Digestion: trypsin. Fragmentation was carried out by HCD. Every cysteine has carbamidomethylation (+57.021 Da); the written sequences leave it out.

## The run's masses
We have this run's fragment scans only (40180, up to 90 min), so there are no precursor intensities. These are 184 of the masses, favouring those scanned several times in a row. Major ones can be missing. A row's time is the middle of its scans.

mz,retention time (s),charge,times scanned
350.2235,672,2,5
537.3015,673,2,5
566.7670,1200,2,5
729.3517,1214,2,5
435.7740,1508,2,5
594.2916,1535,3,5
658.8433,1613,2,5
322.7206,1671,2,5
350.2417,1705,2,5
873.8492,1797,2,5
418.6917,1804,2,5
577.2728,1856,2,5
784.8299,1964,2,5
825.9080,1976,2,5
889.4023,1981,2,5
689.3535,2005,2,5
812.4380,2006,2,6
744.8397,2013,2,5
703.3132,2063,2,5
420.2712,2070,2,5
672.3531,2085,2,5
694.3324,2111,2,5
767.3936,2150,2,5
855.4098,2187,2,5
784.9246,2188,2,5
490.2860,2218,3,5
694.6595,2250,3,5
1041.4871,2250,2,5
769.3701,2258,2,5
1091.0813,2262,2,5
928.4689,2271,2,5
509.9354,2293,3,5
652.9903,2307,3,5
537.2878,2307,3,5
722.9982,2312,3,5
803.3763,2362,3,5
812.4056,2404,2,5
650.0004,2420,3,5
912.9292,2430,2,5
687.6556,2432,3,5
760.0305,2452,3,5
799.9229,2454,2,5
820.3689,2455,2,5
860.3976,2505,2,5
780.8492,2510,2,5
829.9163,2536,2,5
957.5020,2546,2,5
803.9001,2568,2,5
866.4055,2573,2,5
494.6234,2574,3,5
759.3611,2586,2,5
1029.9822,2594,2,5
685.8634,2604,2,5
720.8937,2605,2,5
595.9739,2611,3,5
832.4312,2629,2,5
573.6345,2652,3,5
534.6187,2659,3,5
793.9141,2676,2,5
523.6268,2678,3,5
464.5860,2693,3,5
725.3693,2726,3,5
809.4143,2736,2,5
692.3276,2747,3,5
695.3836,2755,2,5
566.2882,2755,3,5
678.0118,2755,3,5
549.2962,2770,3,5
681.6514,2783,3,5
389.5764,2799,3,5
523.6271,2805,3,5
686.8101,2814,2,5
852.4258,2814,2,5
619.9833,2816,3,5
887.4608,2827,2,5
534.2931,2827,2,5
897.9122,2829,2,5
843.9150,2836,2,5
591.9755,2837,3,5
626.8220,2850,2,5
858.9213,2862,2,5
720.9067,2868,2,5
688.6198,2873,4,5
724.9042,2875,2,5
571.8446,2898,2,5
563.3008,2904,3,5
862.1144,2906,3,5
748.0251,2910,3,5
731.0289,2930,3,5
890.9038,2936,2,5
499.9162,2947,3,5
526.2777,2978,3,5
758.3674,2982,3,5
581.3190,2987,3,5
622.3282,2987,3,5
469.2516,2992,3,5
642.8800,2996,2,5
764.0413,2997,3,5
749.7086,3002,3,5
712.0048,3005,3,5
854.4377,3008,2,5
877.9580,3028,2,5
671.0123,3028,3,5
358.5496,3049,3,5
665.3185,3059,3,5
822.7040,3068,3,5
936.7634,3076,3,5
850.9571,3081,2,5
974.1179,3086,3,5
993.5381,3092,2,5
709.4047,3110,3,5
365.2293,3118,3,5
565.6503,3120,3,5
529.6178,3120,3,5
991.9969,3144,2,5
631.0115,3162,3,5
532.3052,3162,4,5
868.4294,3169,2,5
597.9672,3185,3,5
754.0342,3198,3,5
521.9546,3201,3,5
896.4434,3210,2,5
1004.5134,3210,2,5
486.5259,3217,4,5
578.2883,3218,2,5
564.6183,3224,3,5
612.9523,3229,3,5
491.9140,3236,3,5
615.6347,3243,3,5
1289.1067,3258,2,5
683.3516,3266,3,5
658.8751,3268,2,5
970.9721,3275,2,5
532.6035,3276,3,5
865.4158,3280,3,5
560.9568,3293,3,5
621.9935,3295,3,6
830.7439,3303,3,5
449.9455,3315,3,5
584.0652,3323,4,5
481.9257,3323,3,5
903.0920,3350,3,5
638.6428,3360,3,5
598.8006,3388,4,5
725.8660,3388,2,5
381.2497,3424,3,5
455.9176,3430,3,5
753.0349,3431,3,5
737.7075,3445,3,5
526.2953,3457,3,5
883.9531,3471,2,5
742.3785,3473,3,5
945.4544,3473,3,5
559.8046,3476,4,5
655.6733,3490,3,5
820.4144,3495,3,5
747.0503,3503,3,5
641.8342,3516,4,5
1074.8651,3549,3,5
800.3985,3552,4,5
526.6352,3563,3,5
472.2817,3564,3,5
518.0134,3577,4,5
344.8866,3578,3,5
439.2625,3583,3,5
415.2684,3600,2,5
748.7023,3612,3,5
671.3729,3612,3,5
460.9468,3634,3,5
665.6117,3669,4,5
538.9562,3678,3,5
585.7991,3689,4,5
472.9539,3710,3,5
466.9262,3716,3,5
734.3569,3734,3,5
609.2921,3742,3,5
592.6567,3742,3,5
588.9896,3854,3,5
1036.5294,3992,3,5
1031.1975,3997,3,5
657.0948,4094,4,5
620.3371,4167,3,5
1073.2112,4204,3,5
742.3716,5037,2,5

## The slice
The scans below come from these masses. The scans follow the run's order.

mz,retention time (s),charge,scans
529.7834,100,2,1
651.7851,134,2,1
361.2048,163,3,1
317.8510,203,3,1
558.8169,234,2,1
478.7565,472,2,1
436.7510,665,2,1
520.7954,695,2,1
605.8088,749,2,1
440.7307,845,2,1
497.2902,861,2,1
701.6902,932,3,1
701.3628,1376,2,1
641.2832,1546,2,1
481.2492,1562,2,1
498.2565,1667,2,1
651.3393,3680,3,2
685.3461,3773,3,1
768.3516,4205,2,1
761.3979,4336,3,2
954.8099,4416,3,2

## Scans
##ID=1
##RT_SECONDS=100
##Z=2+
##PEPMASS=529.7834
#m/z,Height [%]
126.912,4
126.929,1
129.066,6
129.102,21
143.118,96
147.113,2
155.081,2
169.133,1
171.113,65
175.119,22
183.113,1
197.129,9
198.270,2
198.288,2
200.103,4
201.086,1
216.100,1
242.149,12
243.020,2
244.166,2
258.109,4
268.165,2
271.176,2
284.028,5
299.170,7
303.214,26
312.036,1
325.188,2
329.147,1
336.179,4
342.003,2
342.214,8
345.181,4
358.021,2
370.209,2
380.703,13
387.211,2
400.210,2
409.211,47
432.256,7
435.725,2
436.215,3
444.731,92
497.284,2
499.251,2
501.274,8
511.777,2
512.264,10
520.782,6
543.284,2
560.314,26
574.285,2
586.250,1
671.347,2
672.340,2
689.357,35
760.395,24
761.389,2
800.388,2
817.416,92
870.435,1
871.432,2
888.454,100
Interpretation: GLAGAEQEKR - 0.99
Peak annotations: {"129.066": "internal AG", "143.118": "a2", "171.113": "b2", "175.119": "y1", "200.103": "internal AGA", "201.086": "internal AE", "242.149": "b3", "258.109": "internal EQ", "271.176": "a4", "299.170": "b4", "303.214": "y2", "329.147": "internal AEQ", "336.179": "y5-18^2", "342.214": "a5", "345.181": "y5^2", "370.209": "b5", "380.703": "y6^2", "400.210": "y7-18^2", "409.211": "y7^2", "432.256": "y3", "435.725": "y8-18^2", "436.215": "y8-17^2", "444.731": "y8^2", "499.251": "b6", "501.274": "y9^2", "520.782": "precursor-18^2", "543.284": "y4-17", "560.314": "y4", "671.347": "y5-18", "689.357": "y5", "760.395": "y6", "800.388": "y7-17", "817.416": "y7", "870.435": "y8-18", "871.432": "y8-17", "888.454": "y8"}

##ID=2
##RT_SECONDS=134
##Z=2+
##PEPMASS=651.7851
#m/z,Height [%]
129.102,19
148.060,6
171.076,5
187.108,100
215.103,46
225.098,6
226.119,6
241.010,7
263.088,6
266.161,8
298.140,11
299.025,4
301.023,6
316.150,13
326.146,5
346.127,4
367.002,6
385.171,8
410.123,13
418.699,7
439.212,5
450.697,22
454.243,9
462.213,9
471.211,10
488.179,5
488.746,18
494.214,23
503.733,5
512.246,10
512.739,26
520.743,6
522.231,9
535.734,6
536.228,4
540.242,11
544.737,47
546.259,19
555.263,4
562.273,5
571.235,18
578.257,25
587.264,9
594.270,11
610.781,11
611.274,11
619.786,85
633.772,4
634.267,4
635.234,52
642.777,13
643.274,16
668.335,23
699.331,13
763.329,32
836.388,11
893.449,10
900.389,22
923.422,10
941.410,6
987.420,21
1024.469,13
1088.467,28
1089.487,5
Interpretation: DVTSHKPQM[Oxidation]DE - 0.99
Peak annotations: {"148.060": "y1", "187.108": "a2", "215.103": "b2", "225.098": "internal SH", "226.119": "internal PQ", "263.088": "y2", "266.161": "internal HK", "298.140": "b3-18", "316.150": "b3", "326.146": "internal TSH", "346.127": "y3-64", "385.171": "b4-18", "410.123": "y3", "418.699": "y7-64^2", "450.697": "y7^2", "454.243": "internal TSHK", "462.213": "y8-64^2", "488.179": "internal PQM[Oxidation]D", "494.214": "y8^2", "512.246": "a5", "512.739": "y9-64^2", "520.743": "b9^2", "522.231": "b5-18", "535.734": "y9-18^2", "536.228": "y9-17^2", "540.242": "b5", "544.737": "y9^2", "562.273": "y10-64^2", "571.235": "y5-64", "578.257": "b10^2", "594.270": "y10^2", "619.786": "precursor-64^2", "635.234": "y5", "642.777": "precursor-18^2", "643.274": "precursor-17^2", "668.335": "b6", "699.331": "y6-64", "763.329": "y6", "836.388": "y7-64", "893.449": "b8", "900.389": "y7", "923.422": "y8-64", "987.420": "y8", "1024.469": "y9-64", "1088.467": "y9"}

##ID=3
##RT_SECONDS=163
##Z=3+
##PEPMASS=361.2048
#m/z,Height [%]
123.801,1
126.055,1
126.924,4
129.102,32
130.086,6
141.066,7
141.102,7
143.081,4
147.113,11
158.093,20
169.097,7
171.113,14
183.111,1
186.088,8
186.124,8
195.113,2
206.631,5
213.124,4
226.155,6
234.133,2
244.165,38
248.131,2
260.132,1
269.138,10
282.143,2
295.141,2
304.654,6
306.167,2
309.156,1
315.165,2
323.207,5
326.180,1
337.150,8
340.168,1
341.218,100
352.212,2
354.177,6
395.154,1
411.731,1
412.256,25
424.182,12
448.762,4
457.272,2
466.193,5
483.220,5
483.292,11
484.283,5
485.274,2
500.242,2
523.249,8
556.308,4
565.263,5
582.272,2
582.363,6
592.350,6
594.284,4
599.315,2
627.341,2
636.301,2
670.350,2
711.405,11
Interpretation: NAGKEVAAPPK - 0.99
Peak annotations: {"129.102": "y1-18", "130.086": "y1-17", "141.102": "internal AP-28", "143.081": "internal AA", "147.113": "y1", "158.093": "a2", "169.097": "internal AP", "171.113": "y3^2", "186.088": "b2", "186.124": "internal GK", "195.113": "internal PP", "206.631": "y4^2", "226.155": "y2-18", "244.165": "y2", "315.165": "internal GKE", "323.207": "y3-18", "341.218": "y3", "354.177": "b4-17", "412.256": "y4", "448.762": "y9^2", "483.220": "b5-17", "483.292": "y5", "484.283": "y10^2", "500.242": "b5", "582.363": "y6", "599.315": "b6", "670.350": "b7", "711.405": "y7"}

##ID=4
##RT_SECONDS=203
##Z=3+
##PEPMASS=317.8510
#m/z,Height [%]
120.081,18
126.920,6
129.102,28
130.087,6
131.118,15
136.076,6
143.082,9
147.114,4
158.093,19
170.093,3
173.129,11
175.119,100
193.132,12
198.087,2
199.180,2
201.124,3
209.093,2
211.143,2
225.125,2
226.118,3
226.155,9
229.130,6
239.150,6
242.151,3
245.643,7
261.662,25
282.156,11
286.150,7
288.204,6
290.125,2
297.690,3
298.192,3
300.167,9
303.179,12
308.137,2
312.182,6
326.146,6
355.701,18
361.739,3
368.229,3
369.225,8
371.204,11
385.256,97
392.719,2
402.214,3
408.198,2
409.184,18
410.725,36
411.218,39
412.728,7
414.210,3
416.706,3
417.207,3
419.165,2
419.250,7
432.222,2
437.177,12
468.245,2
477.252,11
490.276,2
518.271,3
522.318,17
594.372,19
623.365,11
Interpretation: LQSTHPIR - 0.99
Peak annotations: {"158.093": "y1-17", "175.119": "y1", "193.132": "y3^2", "211.143": "internal PI", "225.125": "b2-17", "242.151": "b2", "261.662": "y4^2", "288.204": "y2", "303.179": "y5-18^2", "308.137": "internal STH-18", "312.182": "y5^2", "326.146": "internal STH", "355.701": "y6^2", "368.229": "y3-17", "385.256": "y3", "410.725": "y7-18^2", "411.218": "y7-17^2", "522.318": "y4", "623.365": "y5"}

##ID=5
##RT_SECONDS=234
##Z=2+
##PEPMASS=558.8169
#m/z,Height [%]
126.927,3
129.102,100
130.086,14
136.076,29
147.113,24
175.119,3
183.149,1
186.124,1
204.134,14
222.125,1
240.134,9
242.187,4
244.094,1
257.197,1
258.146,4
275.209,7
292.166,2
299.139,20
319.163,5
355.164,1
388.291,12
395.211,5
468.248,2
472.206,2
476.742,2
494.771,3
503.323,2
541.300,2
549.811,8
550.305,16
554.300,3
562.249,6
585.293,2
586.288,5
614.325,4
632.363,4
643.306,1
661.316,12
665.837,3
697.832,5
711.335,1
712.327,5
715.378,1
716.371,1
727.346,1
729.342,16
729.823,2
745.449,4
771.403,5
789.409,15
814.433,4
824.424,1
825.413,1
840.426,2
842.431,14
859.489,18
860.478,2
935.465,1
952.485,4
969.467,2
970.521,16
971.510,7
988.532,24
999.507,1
Interpretation: KENLEDLKK - 0.99
Peak annotations: {"129.102": "y1-18", "130.086": "y1-17", "147.113": "y1", "240.134": "b2-18", "242.187": "internal LK", "244.094": "internal EN", "257.197": "y2-18", "258.146": "b2", "275.209": "y2", "355.164": "b3-17", "388.291": "y3", "468.248": "b4-17", "472.206": "internal NLED", "494.771": "y8^2", "503.323": "y4", "549.811": "precursor-18^2", "550.305": "precursor-17^2", "614.325": "b5", "632.363": "y5", "711.335": "b6-18", "712.327": "b6-17", "729.342": "b6", "745.449": "y6", "814.433": "a7", "824.424": "b7-18", "842.431": "b7", "859.489": "y7", "970.521": "b8", "971.510": "y8-17", "988.532": "y8"}

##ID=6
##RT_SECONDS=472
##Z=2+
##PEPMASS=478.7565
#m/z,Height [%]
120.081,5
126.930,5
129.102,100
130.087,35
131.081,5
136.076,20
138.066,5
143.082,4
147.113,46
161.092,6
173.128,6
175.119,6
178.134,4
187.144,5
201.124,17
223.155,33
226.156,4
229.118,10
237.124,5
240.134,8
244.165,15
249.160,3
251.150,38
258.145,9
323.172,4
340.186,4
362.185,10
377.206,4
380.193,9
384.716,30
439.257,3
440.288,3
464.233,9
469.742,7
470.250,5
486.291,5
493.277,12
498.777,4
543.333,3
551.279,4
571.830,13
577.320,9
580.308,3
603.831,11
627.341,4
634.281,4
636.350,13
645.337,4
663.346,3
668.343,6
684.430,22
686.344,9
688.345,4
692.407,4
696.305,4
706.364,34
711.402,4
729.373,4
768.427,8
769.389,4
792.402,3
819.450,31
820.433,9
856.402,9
Interpretation: HLELSTEK - 0.99
Peak annotations: {"129.102": "y1-18", "130.087": "y1-17", "147.113": "y1", "173.128": "internal LS-28", "201.124": "internal LS", "223.155": "a2", "251.150": "b2", "258.145": "y2-18", "362.185": "b3-18", "377.206": "y3", "380.193": "b3", "464.233": "y4", "493.277": "b4", "577.320": "y5", "580.308": "b5", "663.346": "b6-18", "688.345": "y6-18", "706.364": "y6", "819.450": "y7"}

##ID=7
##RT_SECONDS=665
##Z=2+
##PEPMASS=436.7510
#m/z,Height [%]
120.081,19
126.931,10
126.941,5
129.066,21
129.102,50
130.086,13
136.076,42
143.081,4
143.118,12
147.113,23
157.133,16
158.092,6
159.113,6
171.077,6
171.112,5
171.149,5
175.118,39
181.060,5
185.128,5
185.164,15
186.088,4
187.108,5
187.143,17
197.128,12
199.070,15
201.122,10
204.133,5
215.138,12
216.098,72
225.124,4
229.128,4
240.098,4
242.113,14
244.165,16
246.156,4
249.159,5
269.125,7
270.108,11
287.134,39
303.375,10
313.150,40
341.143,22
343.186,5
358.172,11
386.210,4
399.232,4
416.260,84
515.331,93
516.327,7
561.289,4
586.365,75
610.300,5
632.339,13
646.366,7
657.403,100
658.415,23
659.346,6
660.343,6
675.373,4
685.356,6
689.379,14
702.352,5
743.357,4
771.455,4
Interpretation: TNAAVGIAR - 0.99
Peak annotations: {"143.081": "internal AA", "143.118": "internal AV-28", "157.133": "internal IA-28", "158.092": "y1-17", "171.112": "internal AV", "175.118": "y1", "185.128": "internal IA", "186.088": "internal NA", "199.070": "b2-17", "216.098": "b2", "229.128": "y2-17", "246.156": "y2", "269.125": "b3-18", "270.108": "b3-17", "287.134": "b3", "341.143": "b4-17", "358.172": "b4", "399.232": "y4-17", "416.260": "y4", "515.331": "y5", "586.365": "y6", "657.403": "y7"}

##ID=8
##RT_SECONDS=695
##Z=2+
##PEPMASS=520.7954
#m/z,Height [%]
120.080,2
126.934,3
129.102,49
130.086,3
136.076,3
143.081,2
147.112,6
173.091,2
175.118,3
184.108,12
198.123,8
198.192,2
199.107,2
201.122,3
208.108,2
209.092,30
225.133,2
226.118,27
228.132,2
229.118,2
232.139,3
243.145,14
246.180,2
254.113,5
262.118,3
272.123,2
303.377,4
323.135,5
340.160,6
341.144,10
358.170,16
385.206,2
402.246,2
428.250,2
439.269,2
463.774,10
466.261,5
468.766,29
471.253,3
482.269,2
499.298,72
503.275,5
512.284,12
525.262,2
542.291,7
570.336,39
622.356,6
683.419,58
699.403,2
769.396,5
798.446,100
Interpretation: NKDLAPGIGR - 0.99
Peak annotations: {"175.118": "y1", "201.122": "internal DL-28", "225.133": "b2-18", "226.118": "b2-17", "228.132": "internal GIG", "229.118": "internal DL", "232.139": "y2", "243.145": "b2", "340.160": "b3-18", "341.144": "b3-17", "358.170": "b3", "402.246": "y4", "428.250": "internal KDLA", "463.774": "y9^2", "471.253": "b4", "482.269": "y5-17", "499.298": "y5", "512.284": "precursor-17^2", "525.262": "b5-17", "542.291": "b5", "570.336": "y6", "683.419": "y7", "798.446": "y8"}

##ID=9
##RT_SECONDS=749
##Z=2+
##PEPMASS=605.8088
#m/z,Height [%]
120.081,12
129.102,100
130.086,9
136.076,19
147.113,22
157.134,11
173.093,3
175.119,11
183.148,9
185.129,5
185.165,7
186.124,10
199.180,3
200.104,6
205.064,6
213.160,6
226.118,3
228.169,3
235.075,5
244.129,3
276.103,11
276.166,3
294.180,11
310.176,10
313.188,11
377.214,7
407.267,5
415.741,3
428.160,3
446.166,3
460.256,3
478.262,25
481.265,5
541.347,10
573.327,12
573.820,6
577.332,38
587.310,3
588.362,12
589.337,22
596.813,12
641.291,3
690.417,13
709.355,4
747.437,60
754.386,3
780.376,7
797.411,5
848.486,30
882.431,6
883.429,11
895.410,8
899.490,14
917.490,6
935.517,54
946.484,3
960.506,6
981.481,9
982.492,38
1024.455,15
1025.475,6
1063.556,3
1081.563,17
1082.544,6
Interpretation: AGM[Oxidation]STGIVTTTR - 0.50 / AGM[Oxidation]STGLVTTTR - 0.50
Peak annotations for the leading candidate: {"175.119": "y1", "276.103": "b3", "276.166": "y2", "377.214": "y3", "415.741": "y8-18^2", "446.166": "b5-18", "460.256": "y4-18", "478.262": "y4", "577.332": "y5", "690.417": "y6", "747.437": "y7", "848.486": "y8", "935.517": "y9", "1082.544": "y10"}

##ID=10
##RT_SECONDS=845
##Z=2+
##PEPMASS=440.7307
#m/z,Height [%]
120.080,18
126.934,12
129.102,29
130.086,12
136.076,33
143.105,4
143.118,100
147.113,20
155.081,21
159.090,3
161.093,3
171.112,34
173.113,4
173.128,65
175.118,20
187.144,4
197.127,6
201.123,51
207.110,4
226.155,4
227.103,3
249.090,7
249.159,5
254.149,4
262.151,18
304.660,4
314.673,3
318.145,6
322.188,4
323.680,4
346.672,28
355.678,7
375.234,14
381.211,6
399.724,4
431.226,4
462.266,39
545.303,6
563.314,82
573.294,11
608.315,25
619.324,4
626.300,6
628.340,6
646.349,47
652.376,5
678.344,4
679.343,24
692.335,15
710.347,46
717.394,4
Interpretation: GLM[Oxidation]TSLSR - 0.99
Peak annotations: {"143.118": "a2", "171.112": "b2", "173.128": "internal SL-28", "175.118": "y1", "201.123": "internal SL", "249.090": "internal M[Oxidation]T", "254.149": "b3-64", "262.151": "y2", "318.145": "b3", "323.680": "y6-64^2", "346.672": "y6-18^2", "355.678": "y6^2", "375.234": "y3", "462.266": "y4", "545.303": "y5-18", "563.314": "y5", "646.349": "y6-64", "692.335": "y6-18", "710.347": "y6"}

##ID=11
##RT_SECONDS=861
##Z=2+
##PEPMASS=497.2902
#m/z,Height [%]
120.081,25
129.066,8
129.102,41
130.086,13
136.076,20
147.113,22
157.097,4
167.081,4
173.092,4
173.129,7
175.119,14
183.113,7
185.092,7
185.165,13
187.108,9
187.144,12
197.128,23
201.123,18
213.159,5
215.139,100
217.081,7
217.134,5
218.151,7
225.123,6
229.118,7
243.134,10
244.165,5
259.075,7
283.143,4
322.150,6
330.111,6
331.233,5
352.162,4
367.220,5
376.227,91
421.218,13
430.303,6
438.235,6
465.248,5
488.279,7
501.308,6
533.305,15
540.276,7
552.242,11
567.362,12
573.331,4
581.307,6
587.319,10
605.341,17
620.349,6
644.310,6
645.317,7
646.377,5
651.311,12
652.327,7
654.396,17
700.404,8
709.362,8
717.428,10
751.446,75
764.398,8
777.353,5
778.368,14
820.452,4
Interpretation: EIPSHVLAK - 0.99
Peak annotations: {"129.102": "y1-18", "130.086": "y1-17", "147.113": "y1", "157.097": "internal PS-28", "167.081": "internal PS-18", "185.092": "internal PS", "185.165": "internal VL-28", "201.123": "y2-17", "213.159": "internal VL", "215.139": "a2", "218.151": "y2", "225.123": "b2-18", "243.134": "b2", "322.150": "internal PSH", "331.233": "y3", "367.220": "y7-18^2", "376.227": "y7^2", "421.218": "internal PSHV", "430.303": "y4", "488.279": "precursor-18^2", "567.362": "y5", "605.341": "internal PSHVLA", "654.396": "y6", "751.446": "y7"}

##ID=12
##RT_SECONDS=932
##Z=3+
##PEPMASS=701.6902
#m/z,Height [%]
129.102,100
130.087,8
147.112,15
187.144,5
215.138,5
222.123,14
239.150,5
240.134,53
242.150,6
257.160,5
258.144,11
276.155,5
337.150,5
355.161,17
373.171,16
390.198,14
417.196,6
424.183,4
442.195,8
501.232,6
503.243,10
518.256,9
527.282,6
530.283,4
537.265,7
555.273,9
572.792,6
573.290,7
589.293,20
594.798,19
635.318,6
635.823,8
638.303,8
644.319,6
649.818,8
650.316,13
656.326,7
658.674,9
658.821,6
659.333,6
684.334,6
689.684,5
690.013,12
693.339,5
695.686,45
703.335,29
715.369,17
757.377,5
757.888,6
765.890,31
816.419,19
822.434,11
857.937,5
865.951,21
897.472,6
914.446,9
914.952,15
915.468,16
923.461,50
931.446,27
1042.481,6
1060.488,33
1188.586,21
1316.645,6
Interpretation: EKDSLTLQKEDLNAQNEK - 0.99
Peak annotations: {"129.102": "y1-18", "130.087": "y1-17", "147.112": "y1", "187.144": "internal LT-28", "215.138": "internal LT", "240.134": "b2-18", "242.150": "internal LQ", "257.160": "internal QK", "258.144": "b2", "276.155": "y2", "355.161": "b3-18", "373.171": "b3", "390.198": "y3", "417.196": "internal DSLT", "442.195": "b4-18", "501.232": "y4-17", "518.256": "y4", "555.273": "b5-18", "573.290": "b5", "589.293": "y5", "594.798": "y10^2", "635.318": "b11-18^2", "635.823": "b11-18^2 M+1", "644.319": "b11^2", "649.818": "y11-18^2", "650.316": "y11-17^2", "656.326": "b6-18", "658.674": "y17^3", "658.821": "y11^2", "695.686": "precursor-18^3", "703.335": "y6", "715.369": "y12^2", "757.377": "y13-17^2", "757.888": "b13^2", "765.890": "y13^2", "816.419": "y7", "822.434": "y14^2", "865.951": "y15^2", "897.472": "b8-18", "914.952": "y16-17^2", "923.461": "y16^2", "931.446": "y8", "1042.481": "y9-18", "1060.488": "y9", "1188.586": "y10", "1316.645": "y11"}

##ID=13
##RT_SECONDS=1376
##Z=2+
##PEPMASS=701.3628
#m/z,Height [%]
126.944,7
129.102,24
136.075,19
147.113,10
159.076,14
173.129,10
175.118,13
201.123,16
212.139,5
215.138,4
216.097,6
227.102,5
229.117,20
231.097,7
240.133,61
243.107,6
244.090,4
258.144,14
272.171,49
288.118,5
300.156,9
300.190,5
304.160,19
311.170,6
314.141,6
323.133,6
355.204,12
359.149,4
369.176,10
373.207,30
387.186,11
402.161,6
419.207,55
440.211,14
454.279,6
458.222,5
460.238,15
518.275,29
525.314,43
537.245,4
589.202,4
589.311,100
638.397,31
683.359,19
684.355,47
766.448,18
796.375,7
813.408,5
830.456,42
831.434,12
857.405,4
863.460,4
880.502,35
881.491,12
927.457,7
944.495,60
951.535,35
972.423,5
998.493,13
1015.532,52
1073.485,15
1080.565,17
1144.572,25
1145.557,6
Interpretation: GTVEANQIAVM[Oxidation]PR - 0.99
Peak annotations: {"159.076": "b2", "173.129": "internal TV-28", "175.118": "y1", "201.123": "internal TV", "229.117": "internal VE", "240.133": "b3-18", "243.107": "internal NQ", "258.144": "b3", "272.171": "y2", "300.156": "internal VEA", "369.176": "b4-18", "387.186": "b4", "419.207": "y3", "440.211": "b5-18", "454.279": "y4-64", "458.222": "b5", "518.275": "y4", "525.314": "y5-64", "589.311": "y5", "638.397": "y6-64", "796.375": "b8-17", "813.408": "b8", "830.456": "y7", "880.502": "y8-64", "944.495": "y8", "951.535": "y9-64", "1015.532": "y9", "1144.572": "y10"}

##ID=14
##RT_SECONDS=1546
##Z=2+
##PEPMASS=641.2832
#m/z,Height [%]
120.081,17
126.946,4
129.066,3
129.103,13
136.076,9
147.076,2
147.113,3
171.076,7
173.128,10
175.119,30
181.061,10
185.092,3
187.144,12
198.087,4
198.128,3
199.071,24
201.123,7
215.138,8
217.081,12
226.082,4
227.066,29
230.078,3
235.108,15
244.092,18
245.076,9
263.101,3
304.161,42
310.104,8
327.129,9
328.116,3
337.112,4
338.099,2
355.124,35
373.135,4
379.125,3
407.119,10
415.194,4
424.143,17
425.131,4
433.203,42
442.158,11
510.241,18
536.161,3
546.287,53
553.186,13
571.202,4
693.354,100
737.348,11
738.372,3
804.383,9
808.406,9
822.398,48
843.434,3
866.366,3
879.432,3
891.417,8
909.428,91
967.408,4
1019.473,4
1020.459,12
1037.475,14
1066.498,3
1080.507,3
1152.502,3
Interpretation: EDQSEFLEER - 0.99
Peak annotations: {"120.081": "F immonium", "175.119": "y1", "217.081": "a2", "227.066": "b2-18", "244.092": "internal DQ", "245.076": "b2", "304.161": "y2", "355.124": "b3-18", "373.135": "b3", "415.194": "y3-18", "433.203": "y3", "442.158": "b4-18", "510.241": "y8-18^2", "546.287": "y4", "571.202": "b5-18", "693.354": "y5", "804.383": "y6-18", "822.398": "y6", "891.417": "y7-18", "909.428": "y7", "1019.473": "y8-18", "1020.459": "y8-17"}

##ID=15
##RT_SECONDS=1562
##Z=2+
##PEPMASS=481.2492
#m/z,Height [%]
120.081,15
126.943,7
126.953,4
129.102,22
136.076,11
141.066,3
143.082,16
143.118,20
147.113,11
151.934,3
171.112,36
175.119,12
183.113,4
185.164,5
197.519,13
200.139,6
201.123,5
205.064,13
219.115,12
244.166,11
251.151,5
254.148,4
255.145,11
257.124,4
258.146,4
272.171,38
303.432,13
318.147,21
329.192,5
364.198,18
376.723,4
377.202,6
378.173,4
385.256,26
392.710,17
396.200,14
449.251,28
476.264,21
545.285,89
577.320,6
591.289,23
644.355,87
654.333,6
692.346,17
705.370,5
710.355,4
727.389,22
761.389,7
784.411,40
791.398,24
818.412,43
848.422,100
Interpretation: LGM[Oxidation]VCLPR - 0.90
Peak annotations: {"143.118": "a2", "171.112": "b2", "175.119": "y1", "205.064": "internal GM[Oxidation]", "254.148": "b3-64", "255.145": "y2-17", "272.171": "y2", "318.147": "b3", "364.198": "y6-64^2", "385.256": "y3", "396.200": "y6^2", "449.251": "precursor-64^2", "545.285": "y4", "644.355": "y5", "727.389": "y6-64", "784.411": "y7-64", "791.398": "y6", "848.422": "y7"}

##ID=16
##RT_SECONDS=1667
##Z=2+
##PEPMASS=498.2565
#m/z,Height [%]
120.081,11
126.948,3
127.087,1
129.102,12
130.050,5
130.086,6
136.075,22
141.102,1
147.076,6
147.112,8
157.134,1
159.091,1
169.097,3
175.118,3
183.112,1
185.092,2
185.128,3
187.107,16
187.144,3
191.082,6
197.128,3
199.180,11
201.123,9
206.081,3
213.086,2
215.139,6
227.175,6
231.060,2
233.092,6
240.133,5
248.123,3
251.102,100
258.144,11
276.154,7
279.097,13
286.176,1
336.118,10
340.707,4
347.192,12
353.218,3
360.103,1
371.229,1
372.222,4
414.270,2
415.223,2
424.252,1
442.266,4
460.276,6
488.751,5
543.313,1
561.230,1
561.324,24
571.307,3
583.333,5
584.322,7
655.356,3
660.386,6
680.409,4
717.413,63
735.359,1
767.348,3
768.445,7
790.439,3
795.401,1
Interpretation: DYGVTLAEK - 0.99
Peak annotations: {"129.102": "y1-18", "130.086": "y1-17", "136.075": "Y immonium", "147.112": "y1", "157.134": "internal LA-28", "183.112": "internal VT-18", "185.128": "internal LA", "187.144": "internal TL-28", "197.128": "internal TL-18", "201.123": "internal VT", "215.139": "internal TL", "251.102": "a2", "258.144": "y2-18", "276.154": "y2", "279.097": "b2", "286.176": "internal TLA", "336.118": "b3", "347.192": "y3", "371.229": "internal GVTL", "442.266": "y4-18", "460.276": "y4", "543.313": "y5-18", "561.324": "y5", "660.386": "y6", "717.413": "y7"}

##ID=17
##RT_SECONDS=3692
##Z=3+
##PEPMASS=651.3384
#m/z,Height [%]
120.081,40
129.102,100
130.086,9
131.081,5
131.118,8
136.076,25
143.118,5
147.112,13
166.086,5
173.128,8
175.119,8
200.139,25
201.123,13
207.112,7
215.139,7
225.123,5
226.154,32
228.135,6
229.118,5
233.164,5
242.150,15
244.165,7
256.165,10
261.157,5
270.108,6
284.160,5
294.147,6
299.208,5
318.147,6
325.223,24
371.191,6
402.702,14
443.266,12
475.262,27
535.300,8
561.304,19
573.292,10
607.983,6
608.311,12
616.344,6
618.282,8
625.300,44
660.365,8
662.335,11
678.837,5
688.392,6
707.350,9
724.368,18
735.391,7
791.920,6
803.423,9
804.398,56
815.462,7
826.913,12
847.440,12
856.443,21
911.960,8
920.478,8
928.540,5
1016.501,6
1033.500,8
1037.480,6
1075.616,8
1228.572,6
Interpretation: IQEKLQDFFDGKELNK - 0.70
Peak annotations: {"120.081": "F immonium", "129.102": "y1-18", "130.086": "y1-17", "131.081": "y2^2", "147.112": "y1", "225.123": "b2-17", "242.150": "b2", "261.157": "y2", "371.191": "b3", "688.392": "y6", "803.423": "y7"}

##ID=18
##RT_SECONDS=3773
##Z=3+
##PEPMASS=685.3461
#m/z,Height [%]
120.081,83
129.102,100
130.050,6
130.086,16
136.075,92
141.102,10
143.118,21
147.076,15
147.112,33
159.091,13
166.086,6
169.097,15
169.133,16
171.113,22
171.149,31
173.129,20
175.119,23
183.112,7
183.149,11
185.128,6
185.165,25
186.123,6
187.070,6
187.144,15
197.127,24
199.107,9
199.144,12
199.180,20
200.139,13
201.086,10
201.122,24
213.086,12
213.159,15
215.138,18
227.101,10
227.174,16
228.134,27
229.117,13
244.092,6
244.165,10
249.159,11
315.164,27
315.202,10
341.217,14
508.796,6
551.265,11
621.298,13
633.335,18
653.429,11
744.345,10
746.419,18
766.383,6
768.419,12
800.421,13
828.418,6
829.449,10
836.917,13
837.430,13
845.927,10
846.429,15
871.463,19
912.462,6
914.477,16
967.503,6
Interpretation: no confident match

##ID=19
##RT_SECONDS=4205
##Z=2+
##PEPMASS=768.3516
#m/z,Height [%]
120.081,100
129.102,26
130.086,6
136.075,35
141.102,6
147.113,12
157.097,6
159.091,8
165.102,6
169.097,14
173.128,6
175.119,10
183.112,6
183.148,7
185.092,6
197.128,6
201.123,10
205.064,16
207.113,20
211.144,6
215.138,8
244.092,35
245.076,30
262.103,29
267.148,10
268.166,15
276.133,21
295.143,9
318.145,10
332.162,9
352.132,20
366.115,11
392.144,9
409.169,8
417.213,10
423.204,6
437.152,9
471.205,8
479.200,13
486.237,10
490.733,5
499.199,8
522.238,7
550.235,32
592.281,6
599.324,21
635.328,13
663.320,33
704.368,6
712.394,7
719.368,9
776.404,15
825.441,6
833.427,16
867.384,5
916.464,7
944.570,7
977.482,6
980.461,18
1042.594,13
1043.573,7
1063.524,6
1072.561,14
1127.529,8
Interpretation: LAMM[Dioxidation]AIIGM[Oxidation]FFQD - 0.50 / LAM[Dioxidation]MAIIGM[Oxidation]FFQD - 0.35
Peak annotations for the leading candidate: {"120.081": "F immonium", "244.092": "y2-18", "245.076": "y2-17", "262.103": "y2", "318.145": "internal IGM[Oxidation]", "352.132": "internal GM[Oxidation]F", "366.115": "internal AMM[Dioxidation]", "392.144": "y3-17", "409.169": "y3", "423.204": "internal FFQ", "437.152": "internal AMM[Dioxidation]A", "479.200": "b4", "499.199": "internal GM[Oxidation]FF", "522.238": "a5", "550.235": "b5", "635.328": "a6", "663.320": "b6", "776.404": "b7", "833.427": "b8", "916.464": "b9-64", "980.461": "b9", "1063.524": "b10-64", "1127.529": "b10"}

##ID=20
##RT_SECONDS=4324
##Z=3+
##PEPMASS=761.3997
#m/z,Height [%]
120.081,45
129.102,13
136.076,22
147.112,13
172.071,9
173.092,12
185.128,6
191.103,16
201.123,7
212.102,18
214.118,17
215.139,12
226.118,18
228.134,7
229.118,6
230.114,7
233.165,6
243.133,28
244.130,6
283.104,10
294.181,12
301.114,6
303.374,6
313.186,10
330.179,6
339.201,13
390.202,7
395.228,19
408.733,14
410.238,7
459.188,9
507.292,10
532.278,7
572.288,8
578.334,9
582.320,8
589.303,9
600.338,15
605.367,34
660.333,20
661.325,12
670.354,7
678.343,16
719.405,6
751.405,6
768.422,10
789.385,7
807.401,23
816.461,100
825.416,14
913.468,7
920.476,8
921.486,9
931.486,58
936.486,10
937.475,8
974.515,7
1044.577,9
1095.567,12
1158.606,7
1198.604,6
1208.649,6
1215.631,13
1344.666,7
Interpretation: QTYTLAFIEGNLDPNPITFK - 0.90
Peak annotations: {"120.081": "F immonium", "129.102": "y1-18", "136.076": "Y immonium", "147.112": "y1", "172.071": "internal GN", "185.128": "internal LA", "201.123": "internal LD-28", "212.102": "b2-18", "215.139": "internal TL", "228.134": "internal NL", "229.118": "internal LD", "230.114": "b2", "243.133": "internal IE", "283.104": "internal EGN-18", "294.181": "y2", "301.114": "internal EGN", "390.202": "internal FIE", "395.228": "y3", "408.733": "y7^2", "589.303": "b5-18", "605.367": "y5", "660.333": "b6-18", "661.325": "b6-17", "670.354": "internal PNPITF", "678.343": "b6", "719.405": "y6", "807.401": "b7-18", "816.461": "y7", "825.416": "b7", "913.468": "y8-18", "920.476": "b8-18", "921.486": "b8-18 M+1", "931.486": "y8", "936.486": "y17-18^2", "1044.577": "y9", "1158.606": "y10", "1198.604": "y11-17", "1215.631": "y11", "1344.666": "y12"}

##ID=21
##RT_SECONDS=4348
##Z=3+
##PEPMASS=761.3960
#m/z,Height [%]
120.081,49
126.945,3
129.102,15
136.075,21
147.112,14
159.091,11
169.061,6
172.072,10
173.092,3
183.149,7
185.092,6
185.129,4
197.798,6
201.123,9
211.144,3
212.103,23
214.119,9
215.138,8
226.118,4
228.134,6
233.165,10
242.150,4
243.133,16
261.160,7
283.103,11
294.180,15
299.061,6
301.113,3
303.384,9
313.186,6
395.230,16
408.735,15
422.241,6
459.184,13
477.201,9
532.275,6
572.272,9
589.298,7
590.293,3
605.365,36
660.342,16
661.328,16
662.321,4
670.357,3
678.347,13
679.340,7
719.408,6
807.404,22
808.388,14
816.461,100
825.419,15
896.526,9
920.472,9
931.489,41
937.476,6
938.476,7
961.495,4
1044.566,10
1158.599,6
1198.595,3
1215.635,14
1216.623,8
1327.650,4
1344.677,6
Same precursor as scan 20 and at about the same time. The peaks in common include scan 20's y5, y6, y7, y7^2, y8, y9, y11 and y12.
Interpretation: QTYTLAFIEGNLDPNPITFK - 0.99
Peak annotations: {"120.081": "F immonium", "129.102": "y1-18", "136.075": "Y immonium", "147.112": "y1", "172.072": "internal GN", "183.149": "internal PI-28", "185.129": "internal LA", "211.144": "internal PI", "212.103": "b2-18", "215.138": "internal TL", "228.134": "internal NL", "233.165": "internal FI-28", "243.133": "internal IE", "261.160": "internal FI", "283.103": "internal EGN-18", "294.180": "y2", "301.113": "internal EGN", "395.230": "y3", "408.735": "y7^2", "422.241": "internal PNPI", "477.201": "b4-17", "589.298": "b5-18", "605.365": "y5", "660.342": "b6-18", "670.357": "internal PNPITF", "678.347": "b6", "719.408": "y6", "807.404": "b7-18", "808.388": "b7-17", "816.461": "y7", "825.419": "b7", "931.489": "y8", "1044.566": "y9", "1215.635": "y11", "1327.650": "y12-17", "1344.677": "y12"}

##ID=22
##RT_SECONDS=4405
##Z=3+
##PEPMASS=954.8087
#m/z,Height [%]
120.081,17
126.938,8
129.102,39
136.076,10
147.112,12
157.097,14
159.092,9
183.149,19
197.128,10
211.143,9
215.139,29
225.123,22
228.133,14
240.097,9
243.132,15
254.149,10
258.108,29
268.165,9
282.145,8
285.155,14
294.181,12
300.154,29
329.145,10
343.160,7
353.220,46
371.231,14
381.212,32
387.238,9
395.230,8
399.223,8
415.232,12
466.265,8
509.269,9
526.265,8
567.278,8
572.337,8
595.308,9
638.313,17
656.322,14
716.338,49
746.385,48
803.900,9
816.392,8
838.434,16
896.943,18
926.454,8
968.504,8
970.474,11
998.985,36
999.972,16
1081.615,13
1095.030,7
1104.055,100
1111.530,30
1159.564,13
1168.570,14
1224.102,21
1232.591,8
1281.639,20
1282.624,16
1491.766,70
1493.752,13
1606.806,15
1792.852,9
Interpretation: ELGVQEPIGFWDPLGLSADKDEATFK - 0.99
Peak annotations: {"120.081": "F immonium", "129.102": "y1-18", "147.112": "y1", "157.097": "internal GV", "159.092": "W immonium", "183.149": "internal PI-28", "211.143": "internal PI", "215.139": "a2", "225.123": "b2-18", "228.133": "internal VQ", "240.097": "internal QE-18", "243.132": "b2", "258.108": "internal QE", "268.165": "internal PIG", "282.145": "b3-18", "285.155": "internal GVQ", "294.181": "y2", "300.154": "b3", "371.231": "a4", "381.212": "b4-18", "395.230": "y3", "399.223": "b4", "415.232": "internal PIGF", "466.265": "y4", "509.269": "b5-18", "595.308": "y5", "638.313": "b6-18", "656.322": "b6", "716.338": "internal PIGFWD", "746.385": "y14^2", "803.900": "y15^2", "838.434": "y7", "896.943": "y16^2", "970.474": "y17^2", "998.985": "y18^2", "1104.055": "y20^2", "1111.530": "y10", "1159.564": "y21-18^2", "1168.570": "y21^2", "1224.102": "y22-17^2", "1232.591": "y22^2", "1281.639": "y12", "1491.766": "y14", "1606.806": "y15", "1792.852": "y16"}

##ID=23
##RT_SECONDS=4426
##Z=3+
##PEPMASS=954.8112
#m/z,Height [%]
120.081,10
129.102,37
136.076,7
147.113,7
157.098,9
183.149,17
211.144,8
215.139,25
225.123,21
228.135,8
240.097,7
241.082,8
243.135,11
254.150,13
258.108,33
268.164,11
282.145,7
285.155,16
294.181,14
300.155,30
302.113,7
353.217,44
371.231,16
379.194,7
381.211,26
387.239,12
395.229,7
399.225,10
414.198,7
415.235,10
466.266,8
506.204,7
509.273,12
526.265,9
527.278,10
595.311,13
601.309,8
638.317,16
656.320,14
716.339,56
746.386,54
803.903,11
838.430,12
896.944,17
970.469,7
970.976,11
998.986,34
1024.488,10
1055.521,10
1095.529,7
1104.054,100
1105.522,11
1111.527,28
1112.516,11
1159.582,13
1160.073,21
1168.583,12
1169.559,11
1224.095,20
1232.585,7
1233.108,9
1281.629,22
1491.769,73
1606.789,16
Same precursor as scan 22 and at about the same time. Recurring here: scan 22's y14^2, y15, y15^2, y16^2, y17^2, y18^2, y20^2 and y21^2.
Interpretation: ELGVQEPIGFWDPLGLSADKDEATFK - 0.99
Peak annotations: {"120.081": "F immonium", "129.102": "y1-18", "147.113": "y1", "157.098": "internal GV", "183.149": "internal PI-28", "211.144": "internal PI", "215.139": "a2", "225.123": "b2-18", "228.135": "internal VQ", "240.097": "internal QE-18", "243.135": "b2", "258.108": "internal QE", "268.164": "internal PIG", "282.145": "b3-18", "285.155": "internal GVQ", "294.181": "y2", "300.155": "b3", "302.113": "internal WD", "371.231": "a4", "381.211": "b4-18", "395.229": "y3", "399.225": "b4", "414.198": "internal GVQE", "415.235": "internal PIGF", "466.266": "y4", "506.204": "internal GFWD", "509.273": "b5-18", "527.278": "b5", "595.311": "y5", "601.309": "internal PIGFW", "638.317": "b6-18", "656.320": "b6", "716.339": "internal PIGFWD", "746.386": "y14^2", "803.903": "y15^2", "838.430": "y7", "896.944": "y16^2", "970.469": "y17^2", "970.976": "y17^2 M+1", "998.986": "y18^2", "1024.488": "y9", "1055.521": "y19^2", "1095.529": "y20-17^2", "1104.054": "y20^2", "1111.527": "y10", "1159.582": "y21-18^2", "1160.073": "y21-17^2", "1168.583": "y21^2", "1224.095": "y22-17^2", "1281.629": "y12", "1491.769": "y14", "1606.789": "y15"}

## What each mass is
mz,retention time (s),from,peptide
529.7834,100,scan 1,GLAGAEQEKR
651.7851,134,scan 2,DVTSHKPQM[Oxidation]DE
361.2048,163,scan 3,NAGKEVAAPPK
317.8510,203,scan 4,LQSTHPIR
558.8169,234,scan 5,KENLEDLKK
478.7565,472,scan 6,HLELSTEK
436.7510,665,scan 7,TNAAVGIAR
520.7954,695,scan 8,NKDLAPGIGR
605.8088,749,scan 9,AGM[Oxidation]STGIVTTTR (I or L uncertain)
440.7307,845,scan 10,GLM[Oxidation]TSLSR
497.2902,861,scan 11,EIPSHVLAK
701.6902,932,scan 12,EKDSLTLQKEDLNAQNEK
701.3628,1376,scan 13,GTVEANQIAVM[Oxidation]PR
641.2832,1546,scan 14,EDQSEFLEER
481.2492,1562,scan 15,LGM[Oxidation]VCLPR
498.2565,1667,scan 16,DYGVTLAEK
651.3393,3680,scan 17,IQEKLQDFFDGKELNK (uncertain)
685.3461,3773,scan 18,unlabelled
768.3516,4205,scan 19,LAMM[Dioxidation]AIIGM[Oxidation]FFQD (site uncertain)
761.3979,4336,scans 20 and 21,QTYTLAFIEGNLDPNPITFK
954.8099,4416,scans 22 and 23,ELGVQEPIGFWDPLGLSADKDEATFK